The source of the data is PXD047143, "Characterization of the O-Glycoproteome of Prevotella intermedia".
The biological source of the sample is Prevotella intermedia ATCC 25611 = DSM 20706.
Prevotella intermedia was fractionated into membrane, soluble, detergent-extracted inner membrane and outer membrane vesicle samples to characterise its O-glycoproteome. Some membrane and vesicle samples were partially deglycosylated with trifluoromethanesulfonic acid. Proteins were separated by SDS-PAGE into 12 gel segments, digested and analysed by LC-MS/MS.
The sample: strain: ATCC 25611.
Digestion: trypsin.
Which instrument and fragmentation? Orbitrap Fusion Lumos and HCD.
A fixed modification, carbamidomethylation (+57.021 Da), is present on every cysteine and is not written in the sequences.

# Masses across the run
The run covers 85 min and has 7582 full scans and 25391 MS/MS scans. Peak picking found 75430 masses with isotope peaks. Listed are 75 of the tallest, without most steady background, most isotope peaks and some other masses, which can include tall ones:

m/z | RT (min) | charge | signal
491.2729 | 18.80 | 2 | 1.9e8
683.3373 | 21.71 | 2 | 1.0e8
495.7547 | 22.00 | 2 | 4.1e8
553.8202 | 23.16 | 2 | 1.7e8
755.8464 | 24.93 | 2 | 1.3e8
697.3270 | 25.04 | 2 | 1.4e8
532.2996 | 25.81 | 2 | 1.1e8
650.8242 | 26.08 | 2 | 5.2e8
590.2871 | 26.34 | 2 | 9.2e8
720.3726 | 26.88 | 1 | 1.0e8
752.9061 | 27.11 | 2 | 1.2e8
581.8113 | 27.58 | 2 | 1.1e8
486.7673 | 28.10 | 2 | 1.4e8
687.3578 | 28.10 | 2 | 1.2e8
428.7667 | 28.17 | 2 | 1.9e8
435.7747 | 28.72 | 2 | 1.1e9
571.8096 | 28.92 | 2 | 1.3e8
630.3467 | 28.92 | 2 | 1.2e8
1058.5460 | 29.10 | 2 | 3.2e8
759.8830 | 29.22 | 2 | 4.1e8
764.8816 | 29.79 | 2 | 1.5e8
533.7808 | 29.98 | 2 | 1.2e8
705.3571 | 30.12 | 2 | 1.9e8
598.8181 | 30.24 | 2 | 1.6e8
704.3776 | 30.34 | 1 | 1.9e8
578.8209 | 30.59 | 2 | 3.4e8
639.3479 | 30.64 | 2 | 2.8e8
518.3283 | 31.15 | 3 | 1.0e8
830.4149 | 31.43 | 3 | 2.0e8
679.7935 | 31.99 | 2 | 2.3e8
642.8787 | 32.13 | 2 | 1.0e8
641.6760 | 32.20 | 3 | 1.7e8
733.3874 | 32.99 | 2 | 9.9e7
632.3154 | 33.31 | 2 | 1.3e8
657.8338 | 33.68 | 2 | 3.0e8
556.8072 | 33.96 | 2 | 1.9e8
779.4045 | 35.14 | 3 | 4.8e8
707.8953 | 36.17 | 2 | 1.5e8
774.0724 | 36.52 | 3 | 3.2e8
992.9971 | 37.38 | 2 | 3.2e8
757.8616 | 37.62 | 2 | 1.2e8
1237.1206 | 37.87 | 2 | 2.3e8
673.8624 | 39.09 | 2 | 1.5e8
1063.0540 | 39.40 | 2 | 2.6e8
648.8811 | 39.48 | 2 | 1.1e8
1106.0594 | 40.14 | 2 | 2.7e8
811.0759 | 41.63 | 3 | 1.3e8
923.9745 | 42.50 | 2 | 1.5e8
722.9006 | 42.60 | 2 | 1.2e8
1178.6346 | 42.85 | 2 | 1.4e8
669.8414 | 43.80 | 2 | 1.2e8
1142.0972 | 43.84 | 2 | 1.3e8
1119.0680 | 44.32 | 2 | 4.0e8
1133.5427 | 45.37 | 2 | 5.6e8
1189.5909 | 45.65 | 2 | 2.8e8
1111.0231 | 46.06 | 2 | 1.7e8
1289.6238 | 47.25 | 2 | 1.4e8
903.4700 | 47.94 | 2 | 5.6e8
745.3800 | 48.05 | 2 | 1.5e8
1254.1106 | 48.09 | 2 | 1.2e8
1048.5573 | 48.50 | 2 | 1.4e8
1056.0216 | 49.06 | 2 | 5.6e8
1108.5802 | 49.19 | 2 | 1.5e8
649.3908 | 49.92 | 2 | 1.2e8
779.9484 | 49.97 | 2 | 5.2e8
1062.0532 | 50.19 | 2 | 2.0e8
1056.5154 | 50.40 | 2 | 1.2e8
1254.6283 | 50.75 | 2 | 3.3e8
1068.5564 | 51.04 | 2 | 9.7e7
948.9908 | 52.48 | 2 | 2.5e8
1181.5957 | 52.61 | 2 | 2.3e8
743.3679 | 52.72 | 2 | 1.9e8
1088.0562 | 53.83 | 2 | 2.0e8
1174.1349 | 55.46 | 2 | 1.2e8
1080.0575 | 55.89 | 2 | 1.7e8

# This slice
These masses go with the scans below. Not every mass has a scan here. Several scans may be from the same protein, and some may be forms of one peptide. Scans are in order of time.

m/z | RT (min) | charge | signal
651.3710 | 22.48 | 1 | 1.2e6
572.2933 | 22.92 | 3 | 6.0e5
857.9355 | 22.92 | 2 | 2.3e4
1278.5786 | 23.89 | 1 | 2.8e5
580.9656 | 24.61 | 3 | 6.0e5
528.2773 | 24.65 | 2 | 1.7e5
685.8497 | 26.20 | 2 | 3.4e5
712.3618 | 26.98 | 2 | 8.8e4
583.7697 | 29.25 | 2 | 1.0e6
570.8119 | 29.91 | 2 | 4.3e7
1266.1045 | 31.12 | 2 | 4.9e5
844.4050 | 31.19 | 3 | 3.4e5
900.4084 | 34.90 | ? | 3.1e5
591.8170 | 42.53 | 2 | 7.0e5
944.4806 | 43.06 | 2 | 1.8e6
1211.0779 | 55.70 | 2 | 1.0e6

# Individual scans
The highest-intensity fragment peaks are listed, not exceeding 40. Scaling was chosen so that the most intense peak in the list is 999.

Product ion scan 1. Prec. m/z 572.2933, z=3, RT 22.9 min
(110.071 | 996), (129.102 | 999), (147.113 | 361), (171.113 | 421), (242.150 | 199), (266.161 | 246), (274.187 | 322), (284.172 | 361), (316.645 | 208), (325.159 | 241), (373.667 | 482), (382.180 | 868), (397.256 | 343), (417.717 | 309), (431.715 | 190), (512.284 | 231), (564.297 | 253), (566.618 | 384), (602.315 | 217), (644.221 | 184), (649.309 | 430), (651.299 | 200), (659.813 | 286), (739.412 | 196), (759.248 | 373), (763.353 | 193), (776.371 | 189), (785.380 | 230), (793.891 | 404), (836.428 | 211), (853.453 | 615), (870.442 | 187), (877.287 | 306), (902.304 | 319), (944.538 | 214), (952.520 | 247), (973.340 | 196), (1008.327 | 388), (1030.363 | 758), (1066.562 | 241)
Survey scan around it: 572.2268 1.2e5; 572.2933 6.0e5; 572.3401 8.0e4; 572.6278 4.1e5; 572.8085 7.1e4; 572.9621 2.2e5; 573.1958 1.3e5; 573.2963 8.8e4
Best hit: KGYYHNVNNLDLHK [very high, 99%]
Source protein: Uncharacterized protein (CTM46_08215, A0A2D3LLE6)
Explained peaks:
147.113 y_1
284.172 y_2
397.256 y_3
512.284 y_4
739.412 y_6
853.453 y_7
952.520 y_8
1066.562 y_9
602.315 y_10^2
793.891 y_13^2
649.309 b_5
325.159 b_5^2
763.353 b_6
382.180 b_6^2
431.715 b_7^2
659.813 b_11^2
129.102 y_1-H2O
266.161 y_2-H2O
836.428 y_7-NH3
785.380 y_13-NH3^2
316.645 b_5-NH3^2
373.667 b_6-NH3^2
651.299 b_11-NH3^2
776.371 b_13-NH3^2
566.618 prec-NH3^3
110.071 H immonium

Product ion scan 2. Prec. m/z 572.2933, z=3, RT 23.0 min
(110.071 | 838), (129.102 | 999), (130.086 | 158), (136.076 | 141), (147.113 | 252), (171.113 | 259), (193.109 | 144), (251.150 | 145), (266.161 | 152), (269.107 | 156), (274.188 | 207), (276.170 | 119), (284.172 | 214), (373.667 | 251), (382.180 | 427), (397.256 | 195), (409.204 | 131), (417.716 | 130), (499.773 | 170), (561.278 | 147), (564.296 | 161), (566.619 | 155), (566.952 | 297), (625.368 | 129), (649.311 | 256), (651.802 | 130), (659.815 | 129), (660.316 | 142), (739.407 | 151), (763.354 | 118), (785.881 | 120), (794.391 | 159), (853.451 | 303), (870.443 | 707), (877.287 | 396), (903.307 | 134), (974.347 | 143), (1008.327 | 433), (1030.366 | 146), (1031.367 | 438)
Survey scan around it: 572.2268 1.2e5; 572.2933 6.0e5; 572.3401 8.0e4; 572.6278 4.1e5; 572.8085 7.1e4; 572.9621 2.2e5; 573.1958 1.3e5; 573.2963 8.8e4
Same precursor as scan 1 and at about the same time. The peaks in common include scan 1's b_6, b_6^2, b_11^2, y_1, y_2, y_3, y_6 and y_7.
Best hit: KGYYHNVNNLDLHK [very high, 99%]
Source protein: Uncharacterized protein (CTM46_08215, A0A2D3LLE6)
Explained peaks:
147.113 y_1
284.172 y_2
397.256 y_3
625.368 y_5
739.407 y_6
853.451 y_7
649.311 b_5
763.354 b_6
382.180 b_6^2
659.815 b_11^2
129.102 y_1-H2O
130.086 y_1-NH3
266.161 y_2-H2O
373.667 b_6-NH3^2
566.619 prec-NH3^3
110.071 H immonium
136.076 Y immonium
566.952 prec-NH3^3+i
660.316 b_11^2+i

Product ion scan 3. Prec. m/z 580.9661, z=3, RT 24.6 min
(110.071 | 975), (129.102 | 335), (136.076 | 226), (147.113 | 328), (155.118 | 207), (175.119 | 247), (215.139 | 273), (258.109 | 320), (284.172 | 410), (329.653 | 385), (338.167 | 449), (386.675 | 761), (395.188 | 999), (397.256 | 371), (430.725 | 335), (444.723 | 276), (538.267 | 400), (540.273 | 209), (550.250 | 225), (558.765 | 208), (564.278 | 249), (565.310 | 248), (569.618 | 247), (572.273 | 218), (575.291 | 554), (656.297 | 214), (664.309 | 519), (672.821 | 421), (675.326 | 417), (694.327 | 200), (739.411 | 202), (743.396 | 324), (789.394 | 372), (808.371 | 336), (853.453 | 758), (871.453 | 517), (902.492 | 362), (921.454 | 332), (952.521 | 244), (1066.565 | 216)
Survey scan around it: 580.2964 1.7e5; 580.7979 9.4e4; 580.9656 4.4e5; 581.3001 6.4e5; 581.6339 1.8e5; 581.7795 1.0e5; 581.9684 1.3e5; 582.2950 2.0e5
Compared with scan 1, this peptide measures about 26.02 Da heavier. Shared peaks include that scan's y_1, y_2, y_3, y_6, y_7, y_8 and y_9. Moved by the same mass, divided by the ion's charge: scan 1's b_5 to 675.326, b_5^2 to 338.167, b_6^2 to 395.188, b_7^2 to 444.723, b_11^2 to 672.821.
Best hit: (+26.02)-KGYYHNVNNLDLHK [high, 90%]
Source protein: Uncharacterized protein (CTM46_08215, A0A2D3LLE6)
Explained peaks:
147.113 y_1
284.172 y_2
397.256 y_3
739.411 y_6
853.453 y_7
952.521 y_8
1066.565 y_9
155.118 b_1
538.267 b_4
675.326 b_5
338.167 b_5^2
395.188 b_6^2
444.723 b_7^2
558.765 b_9^2
672.821 b_11^2
129.102 y_1-H2O
329.653 b_5-NH3^2
386.675 b_6-NH3^2
550.250 b_9-NH3^2
664.309 b_11-NH3^2
575.291 prec-NH3^3
110.071 H immonium
136.076 Y immonium

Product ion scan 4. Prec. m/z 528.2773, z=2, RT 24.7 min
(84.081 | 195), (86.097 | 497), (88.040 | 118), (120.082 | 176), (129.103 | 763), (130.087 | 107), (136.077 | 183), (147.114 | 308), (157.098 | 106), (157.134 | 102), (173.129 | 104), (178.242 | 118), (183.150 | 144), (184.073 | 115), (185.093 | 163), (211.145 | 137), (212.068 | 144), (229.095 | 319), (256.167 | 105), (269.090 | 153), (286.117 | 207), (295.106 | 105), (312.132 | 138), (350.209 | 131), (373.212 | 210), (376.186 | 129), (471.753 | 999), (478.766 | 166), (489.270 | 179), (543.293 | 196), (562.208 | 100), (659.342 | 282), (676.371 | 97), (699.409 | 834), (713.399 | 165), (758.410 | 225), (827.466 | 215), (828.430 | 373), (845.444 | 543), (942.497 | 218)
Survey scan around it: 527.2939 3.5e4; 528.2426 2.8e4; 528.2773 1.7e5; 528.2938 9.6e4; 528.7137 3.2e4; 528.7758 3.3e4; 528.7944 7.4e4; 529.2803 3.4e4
Best hit: NNGAPLLNDK [very high, 99%]
Source protein: TPR domain protein (PIOMA14_II_0627, A0A0S3UNY6)
Explained peaks:
147.114 y_1
376.186 y_3
489.270 y_4
699.409 y_6
350.209 y_6^2
827.466 y_8
229.095 b_2
286.117 b_3
129.103 y_1-H2O
130.087 y_1-NH3
212.068 b_2-NH3
269.090 b_3-NH3
84.081 K-NH3 immonium
86.097 L/I immonium
88.040 D immonium

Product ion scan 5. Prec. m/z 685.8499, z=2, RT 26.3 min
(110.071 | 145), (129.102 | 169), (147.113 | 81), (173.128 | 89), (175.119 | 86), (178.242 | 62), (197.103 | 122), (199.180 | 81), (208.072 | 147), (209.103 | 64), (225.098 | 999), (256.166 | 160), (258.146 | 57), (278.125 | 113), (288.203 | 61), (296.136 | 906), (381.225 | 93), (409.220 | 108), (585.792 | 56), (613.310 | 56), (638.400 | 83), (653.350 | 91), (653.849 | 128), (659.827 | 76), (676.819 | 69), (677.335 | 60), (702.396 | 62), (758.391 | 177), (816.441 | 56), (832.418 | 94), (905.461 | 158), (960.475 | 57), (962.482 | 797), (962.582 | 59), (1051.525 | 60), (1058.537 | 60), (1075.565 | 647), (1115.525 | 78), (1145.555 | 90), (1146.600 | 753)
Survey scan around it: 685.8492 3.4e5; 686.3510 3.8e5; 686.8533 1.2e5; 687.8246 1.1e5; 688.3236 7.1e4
Best hit: SHAIGFANNLGNR [very high, 99%]
Source protein: SAM-dependent MTase RsmB/NOP-type domain-containing protein (D2S45_10725, A0A424Z5L0)
Explained peaks:
175.119 y_1
758.391 y_7
905.461 y_8
962.482 y_9
1075.565 y_10
1146.600 y_11
225.098 b_2
296.136 b_3
409.220 b_4
613.310 b_6
1058.537 y_10-NH3
278.125 b_3-H2O
197.103 a_2
381.225 a_4
677.335 prec-NH3^2
209.103 internal HA
110.071 H immonium

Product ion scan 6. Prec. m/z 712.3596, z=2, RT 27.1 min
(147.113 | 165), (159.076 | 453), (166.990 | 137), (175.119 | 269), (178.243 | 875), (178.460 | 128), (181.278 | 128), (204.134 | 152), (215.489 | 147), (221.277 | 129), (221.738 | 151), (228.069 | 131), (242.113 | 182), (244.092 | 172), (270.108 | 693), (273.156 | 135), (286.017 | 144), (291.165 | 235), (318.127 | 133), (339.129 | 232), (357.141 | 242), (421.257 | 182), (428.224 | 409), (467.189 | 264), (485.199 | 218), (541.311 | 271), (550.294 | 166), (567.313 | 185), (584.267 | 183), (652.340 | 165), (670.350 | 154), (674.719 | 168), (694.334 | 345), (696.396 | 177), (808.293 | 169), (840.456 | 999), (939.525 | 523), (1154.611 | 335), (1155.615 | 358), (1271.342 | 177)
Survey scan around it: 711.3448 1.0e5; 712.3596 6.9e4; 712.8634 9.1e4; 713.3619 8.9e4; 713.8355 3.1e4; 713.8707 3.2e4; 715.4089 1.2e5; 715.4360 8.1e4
Best hit: (+26.02)-DQSQVGIEIHSGK [high, 90%]
Source protein: Pseudouridine synthase (CTM62_03555, A0A2D3L5P7)
Explained peaks:
147.113 y_1
204.134 y_2
291.165 y_3
428.224 y_4
541.311 y_5
670.350 y_6
840.456 y_8
939.525 y_9
1154.611 y_11
270.108 b_2
357.141 b_3
485.199 b_4
584.267 b_5
273.156 y_3-H2O
652.340 y_6-H2O
339.129 b_3-H2O
467.189 b_4-H2O
242.113 a_2
1155.615 y_11+i

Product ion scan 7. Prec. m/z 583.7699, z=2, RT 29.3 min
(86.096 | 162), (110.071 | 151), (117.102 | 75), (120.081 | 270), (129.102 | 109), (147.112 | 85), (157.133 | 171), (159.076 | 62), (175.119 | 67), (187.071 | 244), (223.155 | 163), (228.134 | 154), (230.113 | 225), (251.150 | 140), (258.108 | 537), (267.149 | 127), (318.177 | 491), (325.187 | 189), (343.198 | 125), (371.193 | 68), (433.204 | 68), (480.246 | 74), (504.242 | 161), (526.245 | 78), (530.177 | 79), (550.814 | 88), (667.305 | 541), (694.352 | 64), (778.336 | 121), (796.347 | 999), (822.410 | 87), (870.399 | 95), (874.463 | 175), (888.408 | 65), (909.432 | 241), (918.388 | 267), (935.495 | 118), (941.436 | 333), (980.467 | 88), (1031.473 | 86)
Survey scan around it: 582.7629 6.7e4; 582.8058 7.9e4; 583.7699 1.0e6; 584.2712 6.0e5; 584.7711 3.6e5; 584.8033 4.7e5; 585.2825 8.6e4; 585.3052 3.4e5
Best hit: ADAIEYADE(+14.02)R [high, 90%]
Source protein: Pseudouridine synthase (CTM62_03555, A0A2D3L5P7)
Explained peaks:
175.119 y_1
318.177 y_2
433.204 y_3
504.242 y_4
667.305 y_5
796.347 y_6
909.432 y_7
980.467 y_8
187.071 b_2
258.108 b_3
371.193 b_4
778.336 y_6-H2O
159.076 a_2
230.113 a_3
343.198 a_4
86.096 L/I immonium

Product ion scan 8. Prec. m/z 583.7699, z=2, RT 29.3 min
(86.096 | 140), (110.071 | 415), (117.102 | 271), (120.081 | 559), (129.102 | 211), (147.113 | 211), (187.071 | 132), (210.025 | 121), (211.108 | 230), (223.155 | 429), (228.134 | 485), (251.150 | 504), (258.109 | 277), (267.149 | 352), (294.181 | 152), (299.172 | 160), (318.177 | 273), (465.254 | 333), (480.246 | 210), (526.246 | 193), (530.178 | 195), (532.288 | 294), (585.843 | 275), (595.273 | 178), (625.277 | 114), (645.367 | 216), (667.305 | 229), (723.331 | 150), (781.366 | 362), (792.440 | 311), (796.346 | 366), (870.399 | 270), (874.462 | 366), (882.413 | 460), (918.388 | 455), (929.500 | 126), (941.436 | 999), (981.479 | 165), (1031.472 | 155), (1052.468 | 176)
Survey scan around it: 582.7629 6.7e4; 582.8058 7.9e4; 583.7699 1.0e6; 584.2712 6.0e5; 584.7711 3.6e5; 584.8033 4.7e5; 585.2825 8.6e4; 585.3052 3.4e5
Best hit: ADAIEYADE(+14.02)R [low, 40%]
Source protein: Pseudouridine synthase (CTM62_03555, A0A2D3L5P7), if the peptide is right
Explained peaks:
318.177 y_2
667.305 y_5
796.346 y_6
187.071 b_2
258.109 b_3
86.096 L/I immonium

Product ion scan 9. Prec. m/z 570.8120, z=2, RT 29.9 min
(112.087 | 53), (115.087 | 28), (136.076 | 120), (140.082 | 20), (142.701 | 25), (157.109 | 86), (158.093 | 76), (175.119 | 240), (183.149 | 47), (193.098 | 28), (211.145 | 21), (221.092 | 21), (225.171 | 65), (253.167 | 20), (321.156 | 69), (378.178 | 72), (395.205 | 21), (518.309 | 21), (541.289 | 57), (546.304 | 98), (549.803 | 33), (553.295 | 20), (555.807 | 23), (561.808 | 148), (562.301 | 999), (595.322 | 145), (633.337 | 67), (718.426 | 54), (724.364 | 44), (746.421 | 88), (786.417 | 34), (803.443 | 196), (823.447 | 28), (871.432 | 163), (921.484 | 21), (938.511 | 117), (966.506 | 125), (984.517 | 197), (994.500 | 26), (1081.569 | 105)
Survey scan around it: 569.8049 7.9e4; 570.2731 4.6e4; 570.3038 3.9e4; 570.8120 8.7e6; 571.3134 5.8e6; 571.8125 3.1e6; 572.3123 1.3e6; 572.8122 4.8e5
Best hit: RIFESLGYR [very high, 99%]
Source protein: Pseudouridine synthase (CTM62_03555, A0A2D3L5P7)
Explained peaks:
175.119 y_1
395.205 y_3
595.322 y_5
724.364 y_6
871.432 y_7
984.517 y_8
546.304 b_4
633.337 b_5
746.421 b_6
803.443 b_7
966.506 b_8
157.109 y_1-H2O
158.093 y_1-NH3
321.156 y_2-NH3
378.178 y_3-NH3
253.167 b_2-NH3
786.417 b_7-NH3
518.309 a_4
718.426 a_6
938.511 a_8
561.808 prec-H2O^2
562.301 prec-NH3^2
193.098 internal GY-CO
221.092 internal GY
112.087 R-NH3 immonium
136.076 Y immonium

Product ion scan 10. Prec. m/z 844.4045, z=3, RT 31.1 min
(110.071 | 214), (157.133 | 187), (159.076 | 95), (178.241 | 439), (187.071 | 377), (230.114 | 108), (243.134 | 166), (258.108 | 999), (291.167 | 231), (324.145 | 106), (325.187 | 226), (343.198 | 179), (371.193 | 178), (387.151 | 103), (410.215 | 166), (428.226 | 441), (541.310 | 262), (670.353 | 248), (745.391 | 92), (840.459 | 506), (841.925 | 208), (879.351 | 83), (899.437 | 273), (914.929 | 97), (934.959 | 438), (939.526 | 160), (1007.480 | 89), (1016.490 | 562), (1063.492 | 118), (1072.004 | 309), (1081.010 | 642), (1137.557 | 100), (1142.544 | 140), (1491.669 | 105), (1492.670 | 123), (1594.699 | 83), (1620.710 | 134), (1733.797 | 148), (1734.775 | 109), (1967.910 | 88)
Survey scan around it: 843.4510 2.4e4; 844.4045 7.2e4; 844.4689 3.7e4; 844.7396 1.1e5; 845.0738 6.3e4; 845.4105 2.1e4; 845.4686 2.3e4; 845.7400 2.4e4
Compared with scan 6, the neutral mass is about 1107.49 Da heavier. Recurring here: scan 6's y_3, y_4, y_5, y_6, y_8 and y_9.
Best hit: ADAIEYADERDQSQVGIEIHSGK [very high, 99%]
Source protein: Pseudouridine synthase (CTM62_03555, A0A2D3L5P7)
Explained peaks:
291.167 y_3
428.226 y_4
541.310 y_5
670.353 y_6
840.459 y_8
939.526 y_9
841.925 y_15^2
899.437 y_16^2
934.959 y_17^2
1016.490 y_18^2
1081.010 y_19^2
1137.557 y_20^2
187.071 b_2
258.108 b_3
371.193 b_4
410.215 y_4-H2O
1007.480 y_18-H2O^2
1072.004 y_19-H2O^2
159.076 a_2
230.114 a_3
343.198 a_4
243.134 internal IE
110.071 H immonium

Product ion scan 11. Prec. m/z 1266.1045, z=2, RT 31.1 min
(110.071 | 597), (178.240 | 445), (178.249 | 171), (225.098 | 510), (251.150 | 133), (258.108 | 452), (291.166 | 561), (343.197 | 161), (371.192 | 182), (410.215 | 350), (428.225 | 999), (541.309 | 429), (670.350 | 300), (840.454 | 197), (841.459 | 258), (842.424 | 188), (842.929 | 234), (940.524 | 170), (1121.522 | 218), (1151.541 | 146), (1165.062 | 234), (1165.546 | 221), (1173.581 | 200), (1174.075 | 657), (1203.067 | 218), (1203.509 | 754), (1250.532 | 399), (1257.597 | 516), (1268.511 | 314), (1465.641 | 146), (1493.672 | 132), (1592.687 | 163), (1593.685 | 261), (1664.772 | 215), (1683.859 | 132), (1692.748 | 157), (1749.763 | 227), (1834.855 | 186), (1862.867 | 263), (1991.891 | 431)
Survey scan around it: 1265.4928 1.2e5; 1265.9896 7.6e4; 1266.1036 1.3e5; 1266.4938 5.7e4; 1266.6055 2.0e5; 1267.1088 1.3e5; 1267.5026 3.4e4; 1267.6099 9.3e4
The same neutral mass as scan 10, in a different charge state and at about the same time. Recurring here: that scan's b_3, b_4, y_3, y_4, y_5, y_6 and y_8.
Best hit: ADAIEYADERDQSQVGIEIHSGK [high, 90%]
Source protein: Pseudouridine synthase (CTM62_03555, A0A2D3L5P7)
Explained peaks:
291.166 y_3
428.225 y_4
541.309 y_5
670.350 y_6
840.454 y_8
258.108 b_3
371.192 b_4
1592.687 b_14
410.215 y_4-H2O
343.197 a_4
1257.597 prec-NH3^2
110.071 H immonium
1593.685 b_14+i

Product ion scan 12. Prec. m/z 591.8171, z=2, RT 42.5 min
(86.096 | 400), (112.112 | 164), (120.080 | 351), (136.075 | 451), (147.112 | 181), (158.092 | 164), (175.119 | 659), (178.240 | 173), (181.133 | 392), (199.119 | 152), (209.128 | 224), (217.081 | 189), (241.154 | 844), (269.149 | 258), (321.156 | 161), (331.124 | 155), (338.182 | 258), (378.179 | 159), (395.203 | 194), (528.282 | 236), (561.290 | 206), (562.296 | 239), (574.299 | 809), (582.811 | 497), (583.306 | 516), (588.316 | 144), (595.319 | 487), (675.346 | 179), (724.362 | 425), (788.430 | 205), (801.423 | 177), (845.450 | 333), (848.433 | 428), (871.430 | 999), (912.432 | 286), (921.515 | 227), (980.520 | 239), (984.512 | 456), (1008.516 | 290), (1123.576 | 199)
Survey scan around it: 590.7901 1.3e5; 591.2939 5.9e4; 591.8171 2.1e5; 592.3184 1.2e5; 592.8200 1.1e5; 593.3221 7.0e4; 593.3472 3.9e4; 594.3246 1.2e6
Against scan 9, the neutral mass is about 42.01 Da heavier. The peaks in common include scan 9's y_1, y_3, y_5, y_6, y_7 and y_8. Shifted by that mass: scan 9's b_4 to 588.316, b_5 to 675.346, b_6 to 788.430, b_7 to 845.450, b_8 to 1008.516.
Best hit: (+42.01)-RIFESLGYR [high, 90%]
Source protein: Pseudouridine synthase (CTM62_03555, A0A2D3L5P7)
Explained peaks:
175.119 y_1
338.182 y_2
395.203 y_3
595.319 y_5
724.362 y_6
871.430 y_7
984.512 y_8
199.119 b_1
588.316 b_4
675.346 b_5
788.430 b_6
845.450 b_7
1008.516 b_8
158.092 y_1-NH3
321.156 y_2-NH3
378.179 y_3-NH3
980.520 a_8
582.811 prec-H2O^2
583.306 prec-NH3^2
217.081 internal ES
86.096 L/I immonium
120.080 F immonium
136.075 Y immonium

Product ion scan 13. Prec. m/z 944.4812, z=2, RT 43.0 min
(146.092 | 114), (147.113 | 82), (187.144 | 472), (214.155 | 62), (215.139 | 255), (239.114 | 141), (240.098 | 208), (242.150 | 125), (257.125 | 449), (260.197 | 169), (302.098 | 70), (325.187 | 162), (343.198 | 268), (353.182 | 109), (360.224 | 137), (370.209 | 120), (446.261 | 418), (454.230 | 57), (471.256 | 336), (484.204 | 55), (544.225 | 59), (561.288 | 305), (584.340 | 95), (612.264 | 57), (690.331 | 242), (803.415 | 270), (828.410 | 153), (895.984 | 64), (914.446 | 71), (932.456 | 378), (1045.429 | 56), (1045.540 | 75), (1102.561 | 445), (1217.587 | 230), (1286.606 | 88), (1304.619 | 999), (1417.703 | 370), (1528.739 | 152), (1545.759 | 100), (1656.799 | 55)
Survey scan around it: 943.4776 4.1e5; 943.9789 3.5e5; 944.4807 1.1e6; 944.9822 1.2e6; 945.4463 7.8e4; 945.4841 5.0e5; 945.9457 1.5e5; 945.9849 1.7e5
Best hit: TLQQISDGIELEDGEIK [very high, 99%]
Source protein: Pseudouridine synthase (CTM62_03555, A0A2D3L5P7)
Explained peaks:
147.113 y_1
260.197 y_2
446.261 y_4
561.288 y_5
690.331 y_6
803.415 y_7
932.456 y_8
1045.540 y_9
1102.561 y_10
1217.587 y_11
1304.619 y_12
1417.703 y_13
1545.759 y_14
215.139 b_2
343.198 b_3
471.256 b_4
584.340 b_5
914.446 y_8-H2O
1286.606 y_12-H2O
1528.739 y_14-NH3
1656.799 y_15-NH3
828.410 y_15-H2O^2
325.187 b_3-H2O
454.230 b_4-NH3
187.144 a_2
214.155 internal LQ-CO
242.150 internal LQ
257.125 internal QQ
302.098 internal EDG
370.209 internal LQQ

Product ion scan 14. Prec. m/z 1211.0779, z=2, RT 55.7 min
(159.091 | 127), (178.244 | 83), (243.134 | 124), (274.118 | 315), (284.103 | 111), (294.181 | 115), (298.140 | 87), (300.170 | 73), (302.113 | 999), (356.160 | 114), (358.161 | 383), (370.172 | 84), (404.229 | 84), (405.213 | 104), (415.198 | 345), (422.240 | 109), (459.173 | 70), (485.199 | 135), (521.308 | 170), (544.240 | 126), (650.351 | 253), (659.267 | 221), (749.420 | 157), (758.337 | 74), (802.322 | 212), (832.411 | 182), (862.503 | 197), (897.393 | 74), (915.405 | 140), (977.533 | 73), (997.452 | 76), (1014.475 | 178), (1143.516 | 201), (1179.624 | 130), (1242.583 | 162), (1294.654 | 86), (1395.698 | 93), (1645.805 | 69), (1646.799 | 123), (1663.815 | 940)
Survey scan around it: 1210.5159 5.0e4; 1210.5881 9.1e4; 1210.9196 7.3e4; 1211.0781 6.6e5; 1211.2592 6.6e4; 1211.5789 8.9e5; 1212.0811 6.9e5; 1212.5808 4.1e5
Best hit: DWLEDVPGNTDTTDLVEVQFK [very high, 99%]
Source protein: Uncharacterized protein (CTM46_08215, A0A2D3LLE6)
Explained peaks:
294.181 y_2
422.240 y_3
521.308 y_4
650.351 y_5
749.420 y_6
862.503 y_7
977.533 y_8
1179.624 y_10
1294.654 y_11
1395.698 y_12
1663.815 y_15
832.411 y_15^2
302.113 b_2
415.198 b_3
544.240 b_4
659.267 b_5
758.337 b_6
404.229 y_3-H2O
405.213 y_3-NH3
1645.805 y_15-H2O
1646.799 y_15-NH3
284.103 b_2-H2O
274.118 a_2
243.134 internal LE
300.170 internal WL
358.161 internal LED
370.172 internal PGNT
485.199 internal PGNTD
159.091 W immonium

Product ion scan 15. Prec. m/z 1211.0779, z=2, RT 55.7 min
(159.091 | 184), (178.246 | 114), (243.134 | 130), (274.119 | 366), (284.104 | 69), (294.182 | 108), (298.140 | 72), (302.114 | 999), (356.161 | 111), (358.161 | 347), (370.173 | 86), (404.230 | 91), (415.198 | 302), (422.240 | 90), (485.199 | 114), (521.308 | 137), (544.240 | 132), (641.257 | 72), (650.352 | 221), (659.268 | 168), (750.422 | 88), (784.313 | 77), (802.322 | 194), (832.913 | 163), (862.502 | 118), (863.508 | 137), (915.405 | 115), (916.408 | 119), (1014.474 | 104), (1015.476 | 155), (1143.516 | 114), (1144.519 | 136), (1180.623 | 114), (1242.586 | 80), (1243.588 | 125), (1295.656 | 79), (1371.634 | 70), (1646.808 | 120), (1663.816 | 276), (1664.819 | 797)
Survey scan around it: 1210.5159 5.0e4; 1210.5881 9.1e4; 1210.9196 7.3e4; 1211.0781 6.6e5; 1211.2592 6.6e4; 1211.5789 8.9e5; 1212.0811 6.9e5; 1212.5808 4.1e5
Same precursor as scan 14 and at about the same time. The peaks in common include scan 14's b_4, b_5, y_2, y_3, y_4, y_5, y_7 and y_15.
Best hit: DWLEDVPGNTDTTDLVEVQFK [very high, 99%]
Source protein: Uncharacterized protein (CTM46_08215, A0A2D3LLE6)
Explained peaks:
294.182 y_2
422.240 y_3
521.308 y_4
650.352 y_5
862.502 y_7
1663.816 y_15
302.114 b_2
415.198 b_3
544.240 b_4
659.268 b_5
404.230 y_3-H2O
284.104 b_2-H2O
641.257 b_5-H2O
274.119 a_2
243.134 internal LE
358.161 internal LED
370.173 internal PGNT
485.199 internal PGNTD
159.091 W immonium

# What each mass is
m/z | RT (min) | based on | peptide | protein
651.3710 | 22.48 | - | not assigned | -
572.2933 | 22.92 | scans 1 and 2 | KGYYHNVNNLDLHK | Uncharacterized protein (A0A2D3LLE6)
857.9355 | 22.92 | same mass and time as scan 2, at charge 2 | KGYYHNVNNLDLHK | Uncharacterized protein (A0A2D3LLE6)
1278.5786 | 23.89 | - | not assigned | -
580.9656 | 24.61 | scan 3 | (+26.02)-KGYYHNVNNLDLHK | Uncharacterized protein (A0A2D3LLE6)
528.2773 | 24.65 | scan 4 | NNGAPLLNDK | TPR domain protein (A0A0S3UNY6)
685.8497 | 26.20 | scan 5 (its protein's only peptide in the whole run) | SHAIGFANNLGNR | SAM-dependent MTase RsmB/NOP-type domain-containing protein (A0A424Z5L0) (rests on one peptide)
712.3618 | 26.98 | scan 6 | (+26.02)-DQSQVGIEIHSGK | Pseudouridine synthase (A0A2D3L5P7)
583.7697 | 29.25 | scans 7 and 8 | ADAIEYADE(+14.02)R | Pseudouridine synthase (A0A2D3L5P7)
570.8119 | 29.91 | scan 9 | RIFESLGYR | Pseudouridine synthase (A0A2D3L5P7)
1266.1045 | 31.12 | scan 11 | ADAIEYADERDQSQVGIEIHSGK | Pseudouridine synthase (A0A2D3L5P7)
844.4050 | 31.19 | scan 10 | ADAIEYADERDQSQVGIEIHSGK | Pseudouridine synthase (A0A2D3L5P7)
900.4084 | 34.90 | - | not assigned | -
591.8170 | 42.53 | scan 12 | (+42.01)-RIFESLGYR | Pseudouridine synthase (A0A2D3L5P7)
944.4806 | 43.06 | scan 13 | TLQQISDGIELEDGEIK | Pseudouridine synthase (A0A2D3L5P7)
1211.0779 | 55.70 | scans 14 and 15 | DWLEDVPGNTDTTDLVEVQFK | Uncharacterized protein (A0A2D3LLE6)

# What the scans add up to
- Scans 1, 2, 3, 14 and 15: 2 peptides of Uncharacterized protein (CTM46_08215, A0A2D3LLE6). These scans cover residues 34-54 and 58-71 of its 424 residues.
- Scans 6, 7, 9, 10, 11, 12 and 13: 5 peptides of Pseudouridine synthase (CTM62_03555, A0A2D3L5P7). These scans cover residues 410-449 and 455-463 of its 502 residues. Scan 8 may belong here too.